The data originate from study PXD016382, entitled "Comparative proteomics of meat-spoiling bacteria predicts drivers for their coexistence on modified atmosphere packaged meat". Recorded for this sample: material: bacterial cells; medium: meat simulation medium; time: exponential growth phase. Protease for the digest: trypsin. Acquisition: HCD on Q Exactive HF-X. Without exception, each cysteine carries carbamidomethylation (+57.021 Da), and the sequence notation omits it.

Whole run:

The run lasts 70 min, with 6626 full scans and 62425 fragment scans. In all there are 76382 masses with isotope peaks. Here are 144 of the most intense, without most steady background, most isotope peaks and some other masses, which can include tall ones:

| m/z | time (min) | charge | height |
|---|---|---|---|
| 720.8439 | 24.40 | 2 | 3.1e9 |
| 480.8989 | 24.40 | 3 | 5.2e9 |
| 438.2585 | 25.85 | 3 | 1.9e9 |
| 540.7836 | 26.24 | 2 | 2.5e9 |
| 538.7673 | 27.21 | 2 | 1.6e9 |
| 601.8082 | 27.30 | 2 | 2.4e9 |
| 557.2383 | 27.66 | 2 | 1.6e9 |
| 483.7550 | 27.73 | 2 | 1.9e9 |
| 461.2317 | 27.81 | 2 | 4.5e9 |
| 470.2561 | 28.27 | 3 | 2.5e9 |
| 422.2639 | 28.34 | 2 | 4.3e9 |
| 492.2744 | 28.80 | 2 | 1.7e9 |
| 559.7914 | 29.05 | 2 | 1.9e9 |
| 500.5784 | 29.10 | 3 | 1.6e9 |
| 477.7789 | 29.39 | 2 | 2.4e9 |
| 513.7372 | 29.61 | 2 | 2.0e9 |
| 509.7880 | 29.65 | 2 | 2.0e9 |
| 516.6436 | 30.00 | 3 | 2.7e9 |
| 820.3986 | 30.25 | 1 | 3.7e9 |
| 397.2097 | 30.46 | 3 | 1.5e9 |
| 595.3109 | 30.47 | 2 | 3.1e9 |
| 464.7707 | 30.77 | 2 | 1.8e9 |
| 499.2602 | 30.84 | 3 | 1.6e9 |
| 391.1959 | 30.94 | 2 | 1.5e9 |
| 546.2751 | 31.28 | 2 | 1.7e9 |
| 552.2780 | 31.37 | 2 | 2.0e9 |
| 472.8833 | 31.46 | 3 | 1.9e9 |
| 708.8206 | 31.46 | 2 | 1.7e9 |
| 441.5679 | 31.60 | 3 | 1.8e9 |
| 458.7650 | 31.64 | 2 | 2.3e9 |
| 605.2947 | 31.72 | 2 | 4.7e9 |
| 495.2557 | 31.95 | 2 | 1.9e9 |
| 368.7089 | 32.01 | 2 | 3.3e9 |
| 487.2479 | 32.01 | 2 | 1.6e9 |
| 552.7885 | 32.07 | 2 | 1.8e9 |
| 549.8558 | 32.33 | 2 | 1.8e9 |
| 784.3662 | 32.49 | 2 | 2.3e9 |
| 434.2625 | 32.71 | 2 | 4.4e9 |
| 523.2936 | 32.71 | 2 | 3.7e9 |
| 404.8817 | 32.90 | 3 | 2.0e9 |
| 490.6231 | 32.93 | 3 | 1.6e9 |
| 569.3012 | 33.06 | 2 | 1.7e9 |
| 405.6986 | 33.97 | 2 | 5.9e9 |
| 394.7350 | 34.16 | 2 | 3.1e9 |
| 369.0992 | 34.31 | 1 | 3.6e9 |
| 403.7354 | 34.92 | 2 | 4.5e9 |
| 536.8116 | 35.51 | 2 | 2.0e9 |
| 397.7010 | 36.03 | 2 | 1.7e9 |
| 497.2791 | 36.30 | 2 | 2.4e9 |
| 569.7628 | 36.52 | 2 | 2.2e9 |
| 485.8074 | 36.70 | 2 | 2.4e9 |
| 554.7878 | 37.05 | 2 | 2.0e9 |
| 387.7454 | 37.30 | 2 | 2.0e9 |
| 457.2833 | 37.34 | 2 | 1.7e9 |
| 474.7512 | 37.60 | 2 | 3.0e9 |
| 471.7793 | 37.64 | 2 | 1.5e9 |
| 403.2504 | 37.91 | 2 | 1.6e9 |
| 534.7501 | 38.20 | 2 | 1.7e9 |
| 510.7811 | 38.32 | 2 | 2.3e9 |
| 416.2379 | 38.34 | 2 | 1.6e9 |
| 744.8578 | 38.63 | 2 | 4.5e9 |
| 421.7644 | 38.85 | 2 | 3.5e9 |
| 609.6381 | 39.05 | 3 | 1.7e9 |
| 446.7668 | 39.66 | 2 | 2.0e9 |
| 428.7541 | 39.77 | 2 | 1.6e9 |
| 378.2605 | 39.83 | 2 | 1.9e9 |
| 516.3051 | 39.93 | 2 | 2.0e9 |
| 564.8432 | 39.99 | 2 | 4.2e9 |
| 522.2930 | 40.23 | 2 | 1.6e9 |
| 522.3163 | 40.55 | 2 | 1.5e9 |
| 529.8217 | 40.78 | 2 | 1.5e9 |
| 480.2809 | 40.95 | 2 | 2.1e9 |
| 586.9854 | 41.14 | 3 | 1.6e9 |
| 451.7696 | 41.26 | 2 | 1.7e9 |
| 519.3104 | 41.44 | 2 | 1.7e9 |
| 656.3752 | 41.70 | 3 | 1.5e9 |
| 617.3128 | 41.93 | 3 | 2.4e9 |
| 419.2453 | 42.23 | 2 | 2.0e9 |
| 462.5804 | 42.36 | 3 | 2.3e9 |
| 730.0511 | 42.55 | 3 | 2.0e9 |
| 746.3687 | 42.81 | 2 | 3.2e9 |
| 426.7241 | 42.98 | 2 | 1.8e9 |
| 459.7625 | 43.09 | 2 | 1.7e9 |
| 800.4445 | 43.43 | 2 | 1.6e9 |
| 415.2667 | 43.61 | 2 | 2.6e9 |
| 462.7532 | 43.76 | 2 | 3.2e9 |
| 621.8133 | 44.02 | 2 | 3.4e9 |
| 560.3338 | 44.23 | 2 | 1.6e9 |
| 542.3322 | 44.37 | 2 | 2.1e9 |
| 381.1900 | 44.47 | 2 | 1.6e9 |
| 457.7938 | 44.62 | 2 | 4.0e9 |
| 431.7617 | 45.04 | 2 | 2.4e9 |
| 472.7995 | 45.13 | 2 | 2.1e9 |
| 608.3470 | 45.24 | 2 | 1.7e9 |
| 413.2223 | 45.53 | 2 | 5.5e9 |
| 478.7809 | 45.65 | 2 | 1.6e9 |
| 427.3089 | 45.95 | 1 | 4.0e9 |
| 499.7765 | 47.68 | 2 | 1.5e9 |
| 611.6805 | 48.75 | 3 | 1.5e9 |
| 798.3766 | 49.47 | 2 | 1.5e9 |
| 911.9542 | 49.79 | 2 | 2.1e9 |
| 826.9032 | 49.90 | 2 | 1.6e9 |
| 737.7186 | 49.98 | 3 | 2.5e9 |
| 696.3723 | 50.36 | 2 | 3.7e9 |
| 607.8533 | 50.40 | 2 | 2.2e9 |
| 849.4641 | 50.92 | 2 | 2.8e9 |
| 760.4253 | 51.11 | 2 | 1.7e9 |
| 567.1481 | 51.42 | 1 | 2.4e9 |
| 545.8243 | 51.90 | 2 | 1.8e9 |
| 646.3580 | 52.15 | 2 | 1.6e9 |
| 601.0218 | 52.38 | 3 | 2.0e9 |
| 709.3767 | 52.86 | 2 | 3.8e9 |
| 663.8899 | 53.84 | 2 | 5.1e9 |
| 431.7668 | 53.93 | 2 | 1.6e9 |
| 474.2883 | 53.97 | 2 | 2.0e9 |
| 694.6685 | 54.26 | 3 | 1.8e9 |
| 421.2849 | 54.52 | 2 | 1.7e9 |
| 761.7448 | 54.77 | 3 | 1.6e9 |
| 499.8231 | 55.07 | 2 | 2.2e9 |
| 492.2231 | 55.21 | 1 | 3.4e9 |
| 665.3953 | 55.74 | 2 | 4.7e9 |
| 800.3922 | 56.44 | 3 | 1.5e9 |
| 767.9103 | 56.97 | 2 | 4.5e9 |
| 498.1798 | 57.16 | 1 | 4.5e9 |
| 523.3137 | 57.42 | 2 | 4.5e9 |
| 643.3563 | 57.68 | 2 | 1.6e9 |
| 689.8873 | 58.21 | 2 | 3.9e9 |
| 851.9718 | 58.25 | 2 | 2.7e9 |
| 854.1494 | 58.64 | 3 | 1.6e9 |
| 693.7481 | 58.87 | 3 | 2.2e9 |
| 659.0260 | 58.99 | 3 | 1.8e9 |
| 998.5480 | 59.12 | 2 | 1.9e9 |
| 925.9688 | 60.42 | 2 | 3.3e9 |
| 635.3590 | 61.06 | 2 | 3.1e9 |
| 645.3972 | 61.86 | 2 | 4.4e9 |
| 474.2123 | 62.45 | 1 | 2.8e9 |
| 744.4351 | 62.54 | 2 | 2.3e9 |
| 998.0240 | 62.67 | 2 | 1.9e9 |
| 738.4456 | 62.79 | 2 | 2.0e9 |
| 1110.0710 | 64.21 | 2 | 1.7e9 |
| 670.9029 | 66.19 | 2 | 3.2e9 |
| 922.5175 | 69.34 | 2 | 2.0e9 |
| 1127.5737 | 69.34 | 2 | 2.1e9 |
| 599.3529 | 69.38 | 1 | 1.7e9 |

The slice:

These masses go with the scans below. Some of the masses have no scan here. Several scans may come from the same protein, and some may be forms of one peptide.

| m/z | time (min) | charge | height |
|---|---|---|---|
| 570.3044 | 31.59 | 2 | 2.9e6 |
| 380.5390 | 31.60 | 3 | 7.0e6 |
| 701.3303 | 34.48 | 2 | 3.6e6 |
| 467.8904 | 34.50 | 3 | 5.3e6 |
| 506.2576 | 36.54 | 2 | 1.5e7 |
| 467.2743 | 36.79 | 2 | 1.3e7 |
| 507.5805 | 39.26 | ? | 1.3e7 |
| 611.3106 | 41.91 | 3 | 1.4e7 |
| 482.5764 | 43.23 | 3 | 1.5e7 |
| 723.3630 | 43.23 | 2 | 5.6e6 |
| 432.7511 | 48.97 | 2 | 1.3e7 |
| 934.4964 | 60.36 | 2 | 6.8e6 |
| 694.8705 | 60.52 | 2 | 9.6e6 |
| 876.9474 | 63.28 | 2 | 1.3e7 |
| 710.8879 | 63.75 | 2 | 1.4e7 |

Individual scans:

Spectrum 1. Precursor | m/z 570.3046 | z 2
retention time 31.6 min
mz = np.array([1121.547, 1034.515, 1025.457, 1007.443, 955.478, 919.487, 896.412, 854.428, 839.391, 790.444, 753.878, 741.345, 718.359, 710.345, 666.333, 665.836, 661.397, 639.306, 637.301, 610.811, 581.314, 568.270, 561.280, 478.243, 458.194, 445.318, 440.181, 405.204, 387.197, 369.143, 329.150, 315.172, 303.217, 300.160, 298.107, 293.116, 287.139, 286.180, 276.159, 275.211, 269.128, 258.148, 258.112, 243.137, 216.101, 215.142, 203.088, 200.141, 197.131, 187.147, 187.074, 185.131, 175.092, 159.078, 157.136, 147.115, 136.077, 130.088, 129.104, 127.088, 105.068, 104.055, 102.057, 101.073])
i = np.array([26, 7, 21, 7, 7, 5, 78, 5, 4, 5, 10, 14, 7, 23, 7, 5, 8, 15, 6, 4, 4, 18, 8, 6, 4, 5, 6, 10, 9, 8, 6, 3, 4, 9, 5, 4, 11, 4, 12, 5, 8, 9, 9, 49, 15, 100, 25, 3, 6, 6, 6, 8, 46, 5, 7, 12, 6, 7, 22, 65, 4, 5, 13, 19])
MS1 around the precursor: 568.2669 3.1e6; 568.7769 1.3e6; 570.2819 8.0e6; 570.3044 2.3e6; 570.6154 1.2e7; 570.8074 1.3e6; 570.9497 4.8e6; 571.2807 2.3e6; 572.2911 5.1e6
Explained peaks: 129.104: y1-H2O+; 130.088: y1-NH3+; 136.077: Y immonium; 147.115: y1+; 157.136: a2+; 185.131: b2+; 286.180: b3+; 303.217: y2+; 478.243: y7++; 581.314: y4+; 741.345: y5+; 854.428: y6+; 955.478: y7+
Interpretation: LATICYDRK - strong
Probably mixed in: AMASQVSDEESEGLKK (3+), giving 203.088: b2+; 275.211: y2+; 445.318: y4+; 661.397: y6+; 790.444: y7+; 919.487: y8+; 1034.515: y9+; 1121.547: y10+

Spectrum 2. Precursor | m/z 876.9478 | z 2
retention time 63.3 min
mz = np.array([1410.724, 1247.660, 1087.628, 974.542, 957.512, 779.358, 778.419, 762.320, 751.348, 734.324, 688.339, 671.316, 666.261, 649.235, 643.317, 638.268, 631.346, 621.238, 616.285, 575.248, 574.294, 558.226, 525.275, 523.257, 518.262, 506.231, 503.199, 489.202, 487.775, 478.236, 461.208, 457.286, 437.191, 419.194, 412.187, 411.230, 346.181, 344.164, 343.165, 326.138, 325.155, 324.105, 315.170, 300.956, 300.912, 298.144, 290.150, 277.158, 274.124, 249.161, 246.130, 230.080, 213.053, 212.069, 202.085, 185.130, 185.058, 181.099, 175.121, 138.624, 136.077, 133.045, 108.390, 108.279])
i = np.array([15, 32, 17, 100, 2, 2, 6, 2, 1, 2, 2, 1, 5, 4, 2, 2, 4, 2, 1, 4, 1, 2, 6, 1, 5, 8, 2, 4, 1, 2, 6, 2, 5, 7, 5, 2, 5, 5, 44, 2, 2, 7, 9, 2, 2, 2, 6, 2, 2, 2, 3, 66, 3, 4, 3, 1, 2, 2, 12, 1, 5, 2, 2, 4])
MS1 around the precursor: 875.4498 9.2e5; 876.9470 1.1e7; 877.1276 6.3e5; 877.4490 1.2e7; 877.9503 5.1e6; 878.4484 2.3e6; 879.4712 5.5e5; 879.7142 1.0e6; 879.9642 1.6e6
Explained peaks: 133.045: C(cam) immonium; 136.077: Y immonium; 175.121: y1+; 202.085: a2+; 212.069: b2-H2O+; 213.053: b2-NH3+; 230.080: b2+; 246.130: CI-CO internal; 249.161: LY-CO internal; 274.124: CI internal; 277.158: LY internal; 290.150: y2+; 315.170: a3+; 324.105: YC internal; 325.155: b3-H2O+; 326.138: b3-NH3+; 343.165: b3+; 419.194: y3+; 437.191: LYC internal; 457.286: IPVF internal; 478.236: a4+; 487.775: y8++; 489.202: b4-NH3+; 506.231: b4+; 518.262: y4+; 631.346: y5+; 638.268: a5+; 649.235: b5-NH3+; 666.261: b5+; 762.320: b6-NH3+; 778.419: y6+; 957.512: y8-NH3+; 974.542: y8+; 1087.628: y9+; 1247.660: y10+; 1410.724: y11+
Interpretation: DNLYCIPVFLVEDR - very strong

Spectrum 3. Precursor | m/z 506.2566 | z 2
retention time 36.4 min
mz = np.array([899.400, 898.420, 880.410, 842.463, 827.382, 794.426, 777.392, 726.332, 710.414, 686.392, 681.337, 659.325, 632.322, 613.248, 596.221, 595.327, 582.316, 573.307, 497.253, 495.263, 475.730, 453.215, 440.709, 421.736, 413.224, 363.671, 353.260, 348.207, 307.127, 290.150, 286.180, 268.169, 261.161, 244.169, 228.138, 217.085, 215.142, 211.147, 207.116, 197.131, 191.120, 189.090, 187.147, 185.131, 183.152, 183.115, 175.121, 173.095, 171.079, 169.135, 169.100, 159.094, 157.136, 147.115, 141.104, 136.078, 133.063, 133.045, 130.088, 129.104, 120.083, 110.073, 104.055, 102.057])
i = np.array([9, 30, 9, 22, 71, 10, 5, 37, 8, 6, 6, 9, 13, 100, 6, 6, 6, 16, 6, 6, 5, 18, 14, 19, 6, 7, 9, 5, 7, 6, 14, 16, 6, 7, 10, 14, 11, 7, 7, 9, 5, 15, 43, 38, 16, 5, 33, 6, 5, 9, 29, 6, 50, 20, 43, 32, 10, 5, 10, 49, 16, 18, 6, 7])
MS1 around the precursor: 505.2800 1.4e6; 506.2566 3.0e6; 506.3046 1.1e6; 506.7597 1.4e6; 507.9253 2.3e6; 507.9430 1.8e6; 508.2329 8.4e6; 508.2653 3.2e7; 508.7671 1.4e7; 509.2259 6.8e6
Against scan 1, this peptide measures about 128.10 Da lighter. Shared peaks include scan 1's b2+ and b3+. Moved by the same mass: scan 1's y2+ to 175.121 (y1+ here), y4+ to 453.215 (y3+ here), y5+ to 613.248 (y4+ here), y6+ to 726.332 (y5+ here), y7+ to 827.382 (y6+ here).
Explained peaks: 133.045: C(cam) immonium; 136.078: Y immonium; 157.136: a2+; 173.095: AT internal; 175.121: y1+; 185.131: b2+; 187.147: TI-CO internal; 197.131: TI-H2O internal; 215.142: TI internal; 268.169: b3-H2O+; 286.180: b3+; 290.150: y2+; 307.127: y4++; 363.671: y5++; 440.709: y7-H2O++; 453.215: y3+; 497.253: prec-H2O++; 596.221: y4-NH3+; 613.248: y4+; 726.332: y5+; 827.382: y6+; 880.410: y7-H2O+; 898.420: y7+
Interpretation: LATICYDR - very strong

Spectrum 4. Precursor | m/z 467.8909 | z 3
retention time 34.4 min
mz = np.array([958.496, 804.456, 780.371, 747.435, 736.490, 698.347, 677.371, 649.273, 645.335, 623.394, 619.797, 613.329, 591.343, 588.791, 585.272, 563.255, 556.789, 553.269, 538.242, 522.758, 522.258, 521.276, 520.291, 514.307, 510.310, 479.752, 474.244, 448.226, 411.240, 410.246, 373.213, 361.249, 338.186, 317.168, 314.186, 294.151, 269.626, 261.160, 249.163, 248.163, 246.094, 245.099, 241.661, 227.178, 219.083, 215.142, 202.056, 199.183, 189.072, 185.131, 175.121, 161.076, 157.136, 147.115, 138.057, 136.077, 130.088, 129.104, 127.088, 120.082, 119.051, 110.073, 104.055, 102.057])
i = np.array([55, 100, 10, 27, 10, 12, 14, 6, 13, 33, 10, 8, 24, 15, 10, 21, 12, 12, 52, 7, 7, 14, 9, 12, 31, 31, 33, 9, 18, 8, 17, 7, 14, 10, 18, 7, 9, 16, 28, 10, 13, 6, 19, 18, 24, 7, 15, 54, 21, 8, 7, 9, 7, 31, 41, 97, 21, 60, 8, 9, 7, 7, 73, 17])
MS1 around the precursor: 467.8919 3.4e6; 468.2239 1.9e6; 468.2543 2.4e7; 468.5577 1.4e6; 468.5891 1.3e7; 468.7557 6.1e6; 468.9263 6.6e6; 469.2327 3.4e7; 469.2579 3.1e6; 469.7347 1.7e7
Explained peaks: 102.057: E immonium; 120.082: F immonium; 129.104: y1-H2O+; 130.088: y1-NH3+; 136.077: Y immonium; 147.115: y1+; 249.163: a2+; 373.213: y3+; 448.226: y7++; 563.255: y9++; 619.797: y10++
Interpretation: YLDDCSKFPEK - very strong
Probably mixed in: KANPVILEPM(+15.99)M(+15.99)K (3+), giving 294.151: y2+; 314.186: b3+; 411.240: b4+; 510.310: b5+; 538.242: y4+; 623.394: b6+; 780.371: y6+

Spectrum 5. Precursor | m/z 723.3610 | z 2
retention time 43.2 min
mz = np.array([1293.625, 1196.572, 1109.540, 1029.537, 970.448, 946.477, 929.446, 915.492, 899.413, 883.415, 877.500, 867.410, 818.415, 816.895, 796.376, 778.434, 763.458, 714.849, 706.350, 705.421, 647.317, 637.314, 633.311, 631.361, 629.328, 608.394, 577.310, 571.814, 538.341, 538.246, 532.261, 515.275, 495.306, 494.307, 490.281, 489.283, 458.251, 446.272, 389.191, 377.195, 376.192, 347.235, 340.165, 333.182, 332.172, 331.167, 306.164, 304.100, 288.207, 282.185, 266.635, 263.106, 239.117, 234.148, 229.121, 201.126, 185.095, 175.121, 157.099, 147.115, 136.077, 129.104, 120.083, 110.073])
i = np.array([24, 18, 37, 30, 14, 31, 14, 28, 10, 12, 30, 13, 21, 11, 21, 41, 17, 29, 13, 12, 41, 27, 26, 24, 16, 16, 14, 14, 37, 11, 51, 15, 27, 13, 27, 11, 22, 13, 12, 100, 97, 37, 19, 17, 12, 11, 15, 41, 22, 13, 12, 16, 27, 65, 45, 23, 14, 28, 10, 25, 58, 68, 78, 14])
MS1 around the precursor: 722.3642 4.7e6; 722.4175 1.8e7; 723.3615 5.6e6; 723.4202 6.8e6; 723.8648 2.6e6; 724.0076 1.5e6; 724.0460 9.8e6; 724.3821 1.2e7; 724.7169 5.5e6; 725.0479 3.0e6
Explained peaks: 110.073: H immonium; 120.083: F immonium; 175.121: y1+; 288.207: y2+; 304.100: b3+; 458.251: y7++; 515.275: y8++; 571.814: y9++; 629.328: y10++; 631.361: y5+; 714.849: prec-NH3++; 778.434: y6+; 915.492: y7+; 1029.537: y8+
Interpretation: GMDINHFQQSLR - very strong

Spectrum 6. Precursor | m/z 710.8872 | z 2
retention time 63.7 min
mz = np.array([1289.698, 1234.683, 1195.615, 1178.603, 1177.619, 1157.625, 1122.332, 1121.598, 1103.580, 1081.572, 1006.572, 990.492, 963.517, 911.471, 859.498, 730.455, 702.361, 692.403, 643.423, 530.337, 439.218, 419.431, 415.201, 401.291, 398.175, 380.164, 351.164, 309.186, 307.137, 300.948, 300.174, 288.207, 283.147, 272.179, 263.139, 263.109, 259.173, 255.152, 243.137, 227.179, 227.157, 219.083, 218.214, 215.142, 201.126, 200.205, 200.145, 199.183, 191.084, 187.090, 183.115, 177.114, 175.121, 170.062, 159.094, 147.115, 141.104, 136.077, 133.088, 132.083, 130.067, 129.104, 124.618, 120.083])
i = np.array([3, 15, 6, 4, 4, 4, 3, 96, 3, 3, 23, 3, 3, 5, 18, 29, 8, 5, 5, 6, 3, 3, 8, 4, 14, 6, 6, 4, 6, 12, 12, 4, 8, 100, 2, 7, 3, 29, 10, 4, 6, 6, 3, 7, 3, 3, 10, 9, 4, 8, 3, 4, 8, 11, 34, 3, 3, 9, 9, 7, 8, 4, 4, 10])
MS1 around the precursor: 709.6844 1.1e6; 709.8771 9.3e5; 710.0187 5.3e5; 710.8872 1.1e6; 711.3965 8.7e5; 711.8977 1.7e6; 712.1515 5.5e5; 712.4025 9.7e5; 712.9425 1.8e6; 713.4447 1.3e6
Explained peaks: 120.083: F immonium; 159.094: W immonium; 175.121: y1+; 183.115: SI-H2O internal; 199.183: LL-CO internal; 201.126: SI internal; 215.142: IE-CO internal; 227.179: LL internal; 243.137: IE internal; 272.179: a2+; 288.207: y2+; 300.174: b2+; 401.291: y3+; 415.201: b3+; 530.337: y4+; 643.423: y5+; 730.455: y6+; 859.498: y7+; 1006.572: y8+; 1103.580: y9-H2O+; 1121.598: y9+; 1234.683: y10+
Interpretation: WIDFESIELLR - very strong

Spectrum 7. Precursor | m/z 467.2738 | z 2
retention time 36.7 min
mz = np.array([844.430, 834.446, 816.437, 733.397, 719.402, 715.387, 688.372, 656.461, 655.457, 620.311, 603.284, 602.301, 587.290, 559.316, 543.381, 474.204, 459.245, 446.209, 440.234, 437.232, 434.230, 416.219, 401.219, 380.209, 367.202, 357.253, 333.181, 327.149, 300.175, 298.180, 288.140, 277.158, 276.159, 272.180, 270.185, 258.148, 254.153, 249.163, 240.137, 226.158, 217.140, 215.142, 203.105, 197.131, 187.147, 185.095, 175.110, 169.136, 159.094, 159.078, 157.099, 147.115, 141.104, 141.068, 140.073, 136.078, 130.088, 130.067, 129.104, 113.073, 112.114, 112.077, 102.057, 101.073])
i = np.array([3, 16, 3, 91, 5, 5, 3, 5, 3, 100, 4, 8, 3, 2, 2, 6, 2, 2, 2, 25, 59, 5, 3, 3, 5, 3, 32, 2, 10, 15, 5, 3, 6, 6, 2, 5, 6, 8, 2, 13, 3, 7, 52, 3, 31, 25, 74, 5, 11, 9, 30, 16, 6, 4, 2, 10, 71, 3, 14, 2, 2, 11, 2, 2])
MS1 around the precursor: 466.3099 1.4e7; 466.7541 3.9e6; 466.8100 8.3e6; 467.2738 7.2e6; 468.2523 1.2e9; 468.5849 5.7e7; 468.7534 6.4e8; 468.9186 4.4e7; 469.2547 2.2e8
Explained peaks: 130.088: y1-NH3+; 147.115: y1+; 187.147: a2+; 197.131: b2-H2O+; 215.142: b2+; 258.148: y2-H2O+; 276.159: y2+; 298.180: b3-H2O+; 719.402: y7+
Interpretation: TLTSALAEK - strong

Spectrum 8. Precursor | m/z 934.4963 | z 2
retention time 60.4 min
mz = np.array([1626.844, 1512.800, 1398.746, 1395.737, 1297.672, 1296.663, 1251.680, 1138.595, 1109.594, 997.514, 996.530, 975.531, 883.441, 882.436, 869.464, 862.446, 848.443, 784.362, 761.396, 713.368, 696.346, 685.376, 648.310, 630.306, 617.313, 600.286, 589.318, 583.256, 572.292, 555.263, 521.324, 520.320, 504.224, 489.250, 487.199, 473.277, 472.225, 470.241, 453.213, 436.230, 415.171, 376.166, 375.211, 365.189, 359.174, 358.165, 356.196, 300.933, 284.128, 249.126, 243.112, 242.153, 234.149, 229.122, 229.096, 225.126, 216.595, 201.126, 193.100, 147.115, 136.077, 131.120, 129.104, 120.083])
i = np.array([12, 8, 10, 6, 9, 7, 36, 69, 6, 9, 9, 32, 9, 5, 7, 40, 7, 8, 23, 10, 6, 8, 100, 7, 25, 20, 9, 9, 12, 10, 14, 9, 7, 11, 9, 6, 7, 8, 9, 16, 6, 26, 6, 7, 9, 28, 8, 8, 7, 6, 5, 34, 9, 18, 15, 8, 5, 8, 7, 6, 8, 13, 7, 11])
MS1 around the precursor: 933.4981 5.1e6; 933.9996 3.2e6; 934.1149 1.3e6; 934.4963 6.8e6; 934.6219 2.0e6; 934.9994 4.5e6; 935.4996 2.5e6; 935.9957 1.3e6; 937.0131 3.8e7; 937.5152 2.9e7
Explained peaks: 120.083: F immonium; 129.104: y1-H2O+; 136.077: Y immonium; 147.115: y1+; 225.126: b2-NH3+; 229.096: NN internal; 234.149: y2+; 242.153: b2+; 243.112: QN internal; 284.128: PDA internal; 356.196: b3+; 365.189: y3+; 375.211: NFI internal; 376.166: NNF internal; 415.171: PDAM internal; 436.230: y4+; 453.213: b4-NH3+; 470.241: b4+; 489.250: NNFI internal; 504.224: QNNF internal; 589.318: a5+; 600.286: b5-NH3+; 617.313: b5+; 630.306: y6-H2O+; 648.310: y6+; 713.368: b6-NH3+; 761.396: y7+; 862.446: y8+; 975.531: y9+; 1138.595: y10+; 1251.680: y11+; 1398.746: y12+; 1512.800: y13+; 1626.844: y14+
Interpretation: LQNNFIYLTLPDAMSK - very strong

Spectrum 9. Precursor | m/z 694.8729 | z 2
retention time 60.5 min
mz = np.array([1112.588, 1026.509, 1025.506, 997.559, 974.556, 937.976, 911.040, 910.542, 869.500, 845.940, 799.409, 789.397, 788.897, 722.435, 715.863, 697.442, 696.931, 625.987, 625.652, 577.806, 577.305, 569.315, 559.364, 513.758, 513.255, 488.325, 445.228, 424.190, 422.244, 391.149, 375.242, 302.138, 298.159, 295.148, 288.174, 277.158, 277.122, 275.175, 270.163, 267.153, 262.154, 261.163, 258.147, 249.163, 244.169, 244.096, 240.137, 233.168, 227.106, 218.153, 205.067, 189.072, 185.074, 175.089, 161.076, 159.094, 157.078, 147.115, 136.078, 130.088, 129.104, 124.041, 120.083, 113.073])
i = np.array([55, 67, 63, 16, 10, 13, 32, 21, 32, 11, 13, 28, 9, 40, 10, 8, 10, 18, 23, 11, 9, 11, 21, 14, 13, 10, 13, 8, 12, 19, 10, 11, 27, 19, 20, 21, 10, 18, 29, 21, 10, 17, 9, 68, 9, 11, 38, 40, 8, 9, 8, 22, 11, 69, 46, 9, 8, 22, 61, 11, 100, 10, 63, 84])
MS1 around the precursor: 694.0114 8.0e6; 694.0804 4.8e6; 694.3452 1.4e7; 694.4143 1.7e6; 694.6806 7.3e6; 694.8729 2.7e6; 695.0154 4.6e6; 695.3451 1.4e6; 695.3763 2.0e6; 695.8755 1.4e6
Explained peaks: 120.083: F immonium; 136.078: Y immonium; 249.163: a2+; 262.154: y2+; 277.158: b2+; 375.242: y3+; 488.325: y4+; 559.364: y5+; 722.435: y6+; 869.500: y7+; 997.559: y8+; 1112.588: y9+
Interpretation: YLDQFYALLSR - very strong
Probably mixed in: GM(+15.99)WLFFEKPETEFFGAK (3+), giving 147.115: y1+; 205.067: b2+; 218.153: y2+; 275.175: y3+; 391.149: b3+; 422.244: y4+; 569.315: y5+; 799.409: y7+; 1025.506: y9+

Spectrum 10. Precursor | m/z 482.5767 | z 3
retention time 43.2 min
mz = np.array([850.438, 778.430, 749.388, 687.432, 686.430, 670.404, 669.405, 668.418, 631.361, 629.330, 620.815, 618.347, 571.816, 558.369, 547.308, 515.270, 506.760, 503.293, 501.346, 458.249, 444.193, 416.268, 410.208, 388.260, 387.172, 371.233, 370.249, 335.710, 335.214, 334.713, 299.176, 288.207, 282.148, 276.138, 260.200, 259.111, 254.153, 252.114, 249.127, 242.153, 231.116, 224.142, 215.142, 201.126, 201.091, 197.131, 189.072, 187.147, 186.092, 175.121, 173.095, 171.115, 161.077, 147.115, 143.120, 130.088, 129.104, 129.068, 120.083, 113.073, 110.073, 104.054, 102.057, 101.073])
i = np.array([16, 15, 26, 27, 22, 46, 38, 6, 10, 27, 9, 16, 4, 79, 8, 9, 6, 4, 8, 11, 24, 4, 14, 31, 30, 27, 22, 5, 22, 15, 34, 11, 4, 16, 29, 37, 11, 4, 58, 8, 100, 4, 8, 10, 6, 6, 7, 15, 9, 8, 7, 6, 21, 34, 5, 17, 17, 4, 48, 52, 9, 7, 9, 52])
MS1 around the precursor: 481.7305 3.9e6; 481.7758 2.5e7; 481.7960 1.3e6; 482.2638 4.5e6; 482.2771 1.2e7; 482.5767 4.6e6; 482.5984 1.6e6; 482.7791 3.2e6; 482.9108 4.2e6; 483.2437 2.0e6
The same neutral mass as scan 5, at another charge and at about the same time. Recurring here: scan 5's y1+, y2+, y5+, y6+, y7++, y8++, y9++ and y10++.
Explained peaks: 101.073: Q immonium; 104.054: M immonium; 110.073: H immonium; 120.083: F immonium; 161.077: a2+; 175.121: y1+; 189.072: b2+; 288.207: y2+; 458.249: y7++; 506.760: y8-NH3++; 515.270: y8++; 571.816: y9++; 620.815: y10-NH3++; 629.330: y10++; 631.361: y5+; 778.430: y6+
Interpretation: GMDINHFQQSLR - very strong
Probably mixed in: ITMAMIQR (2+), giving 215.142: b2+; 416.268: y3+; 547.308: y4+; 618.347: y5+; 749.388: y6+; 850.438: y7+

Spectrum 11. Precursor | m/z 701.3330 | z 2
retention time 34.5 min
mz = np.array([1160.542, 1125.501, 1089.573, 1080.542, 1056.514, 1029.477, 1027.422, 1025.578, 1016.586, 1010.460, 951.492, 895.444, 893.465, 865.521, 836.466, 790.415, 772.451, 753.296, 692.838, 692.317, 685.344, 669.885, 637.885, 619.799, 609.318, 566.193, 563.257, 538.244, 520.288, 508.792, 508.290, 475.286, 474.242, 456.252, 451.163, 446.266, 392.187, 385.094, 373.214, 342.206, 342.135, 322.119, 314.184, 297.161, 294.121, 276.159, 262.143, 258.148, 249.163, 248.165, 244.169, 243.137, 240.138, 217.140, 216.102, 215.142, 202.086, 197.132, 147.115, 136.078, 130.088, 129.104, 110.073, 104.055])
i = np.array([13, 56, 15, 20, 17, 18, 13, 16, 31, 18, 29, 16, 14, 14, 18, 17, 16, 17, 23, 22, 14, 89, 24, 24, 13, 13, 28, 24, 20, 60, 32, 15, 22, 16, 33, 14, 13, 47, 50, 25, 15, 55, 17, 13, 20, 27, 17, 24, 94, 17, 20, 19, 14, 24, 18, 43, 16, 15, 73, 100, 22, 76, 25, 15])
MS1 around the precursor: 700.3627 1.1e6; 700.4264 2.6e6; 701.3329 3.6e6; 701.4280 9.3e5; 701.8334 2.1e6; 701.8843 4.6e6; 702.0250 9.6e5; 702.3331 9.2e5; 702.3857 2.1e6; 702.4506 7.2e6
Same neutral mass as scan 4, at another charge and at about the same time. Recurring here: scan 4's y1+, y3+, y9++ and y10++.
Explained peaks: 129.104: y1-H2O+; 130.088: y1-NH3+; 136.078: Y immonium; 147.115: y1+; 249.163: a2+; 258.148: y2-H2O+; 276.159: y2+; 373.214: y3+; 392.187: b3+; 520.288: y4+; 563.257: y9++; 619.799: y10++; 692.317: prec-H2O++; 895.444: y7+; 1010.460: y8+; 1125.501: y9+
Interpretation: YLDDCSKFPEK - very strong

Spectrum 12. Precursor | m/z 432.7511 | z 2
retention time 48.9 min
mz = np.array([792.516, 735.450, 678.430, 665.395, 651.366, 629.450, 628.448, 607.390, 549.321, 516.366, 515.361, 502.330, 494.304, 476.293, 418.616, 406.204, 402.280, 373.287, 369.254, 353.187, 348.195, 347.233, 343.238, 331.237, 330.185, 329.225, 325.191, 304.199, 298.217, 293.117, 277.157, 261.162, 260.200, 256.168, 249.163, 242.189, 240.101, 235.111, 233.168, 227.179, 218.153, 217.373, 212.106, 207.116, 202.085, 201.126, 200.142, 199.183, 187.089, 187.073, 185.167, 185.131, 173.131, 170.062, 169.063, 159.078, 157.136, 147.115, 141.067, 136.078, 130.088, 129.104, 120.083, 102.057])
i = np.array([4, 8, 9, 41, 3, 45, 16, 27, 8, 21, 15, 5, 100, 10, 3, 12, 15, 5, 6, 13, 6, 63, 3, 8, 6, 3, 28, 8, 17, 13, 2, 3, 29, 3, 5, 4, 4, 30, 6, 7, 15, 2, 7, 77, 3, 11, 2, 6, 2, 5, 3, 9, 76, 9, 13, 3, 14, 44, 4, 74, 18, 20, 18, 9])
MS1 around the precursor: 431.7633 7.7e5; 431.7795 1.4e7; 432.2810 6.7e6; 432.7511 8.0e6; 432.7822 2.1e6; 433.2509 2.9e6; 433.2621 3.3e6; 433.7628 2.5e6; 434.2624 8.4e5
Explained peaks: 102.057: a1+; 120.083: F immonium; 129.104: y1-H2O+; 130.088: y1-NH3+; 147.115: y1+; 159.078: a2+; 169.063: b2-H2O+; 187.073: b2+; 240.101: b3-H2O+; 242.189: y2-H2O+; 260.200: y2+; 304.199: y5++; 329.225: y3-H2O+; 330.185: LFS-H2O internal; 347.233: y3+; 348.195: LFS internal; 353.187: b4-H2O+; 476.293: y4-H2O+; 494.304: y4+; 607.390: y5+; 678.430: y6+; 735.450: y7+
Interpretation: EGALFSLK - very strong

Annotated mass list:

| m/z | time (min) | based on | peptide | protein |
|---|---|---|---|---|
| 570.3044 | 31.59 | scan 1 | LATICYDRK | Uncharacterized protein (A0AAW9JY48) |
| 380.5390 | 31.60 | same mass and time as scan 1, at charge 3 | LATICYDRK | Uncharacterized protein (A0AAW9JY48) |
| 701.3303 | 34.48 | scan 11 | YLDDCSKFPEK | Uncharacterized protein (A0AAW9JY48) |
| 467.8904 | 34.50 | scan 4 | YLDDCSKFPEK | Uncharacterized protein (A0AAW9JY48) |
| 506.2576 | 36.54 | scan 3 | LATICYDR | Uncharacterized protein (A0AAW9JY48) |
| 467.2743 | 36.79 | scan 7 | TLTSALAEK | Uncharacterized protein (A0AAW9JY48) |
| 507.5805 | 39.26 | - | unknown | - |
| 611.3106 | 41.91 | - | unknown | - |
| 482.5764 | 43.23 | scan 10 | GMDINHFQQSLR | Uncharacterized protein (A0AAW9JY48) |
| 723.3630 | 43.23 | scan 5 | GMDINHFQQSLR | Uncharacterized protein (A0AAW9JY48) |
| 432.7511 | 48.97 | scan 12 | EGALFSLK | Uncharacterized protein (A0AAW9JY48) |
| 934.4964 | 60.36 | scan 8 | LQNNFIYLTLPDAMSK | Uncharacterized protein (A0AAW9JY48) |
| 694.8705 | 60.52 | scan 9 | YLDQFYALLSR | Uncharacterized protein (A0AAW9JY48) |
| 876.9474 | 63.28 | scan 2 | DNLYCIPVFLVEDR | Uncharacterized protein (A0AAW9JY48) |
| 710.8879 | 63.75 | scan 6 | WIDFESIELLR | Uncharacterized protein (A0AAW9JY48) |

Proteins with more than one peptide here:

- Scans 1, 2, 3, 4, 5, 6, 7, 8, 9, 10, 11 and 12: 10 peptides of Uncharacterized protein (RAK27_03015, A0AAW9JY48). These scans cover residues 21-32, 68-78, 82-92, 120-135, 140-159, 190-197, 203-216 and 230-238 of its 254 residues.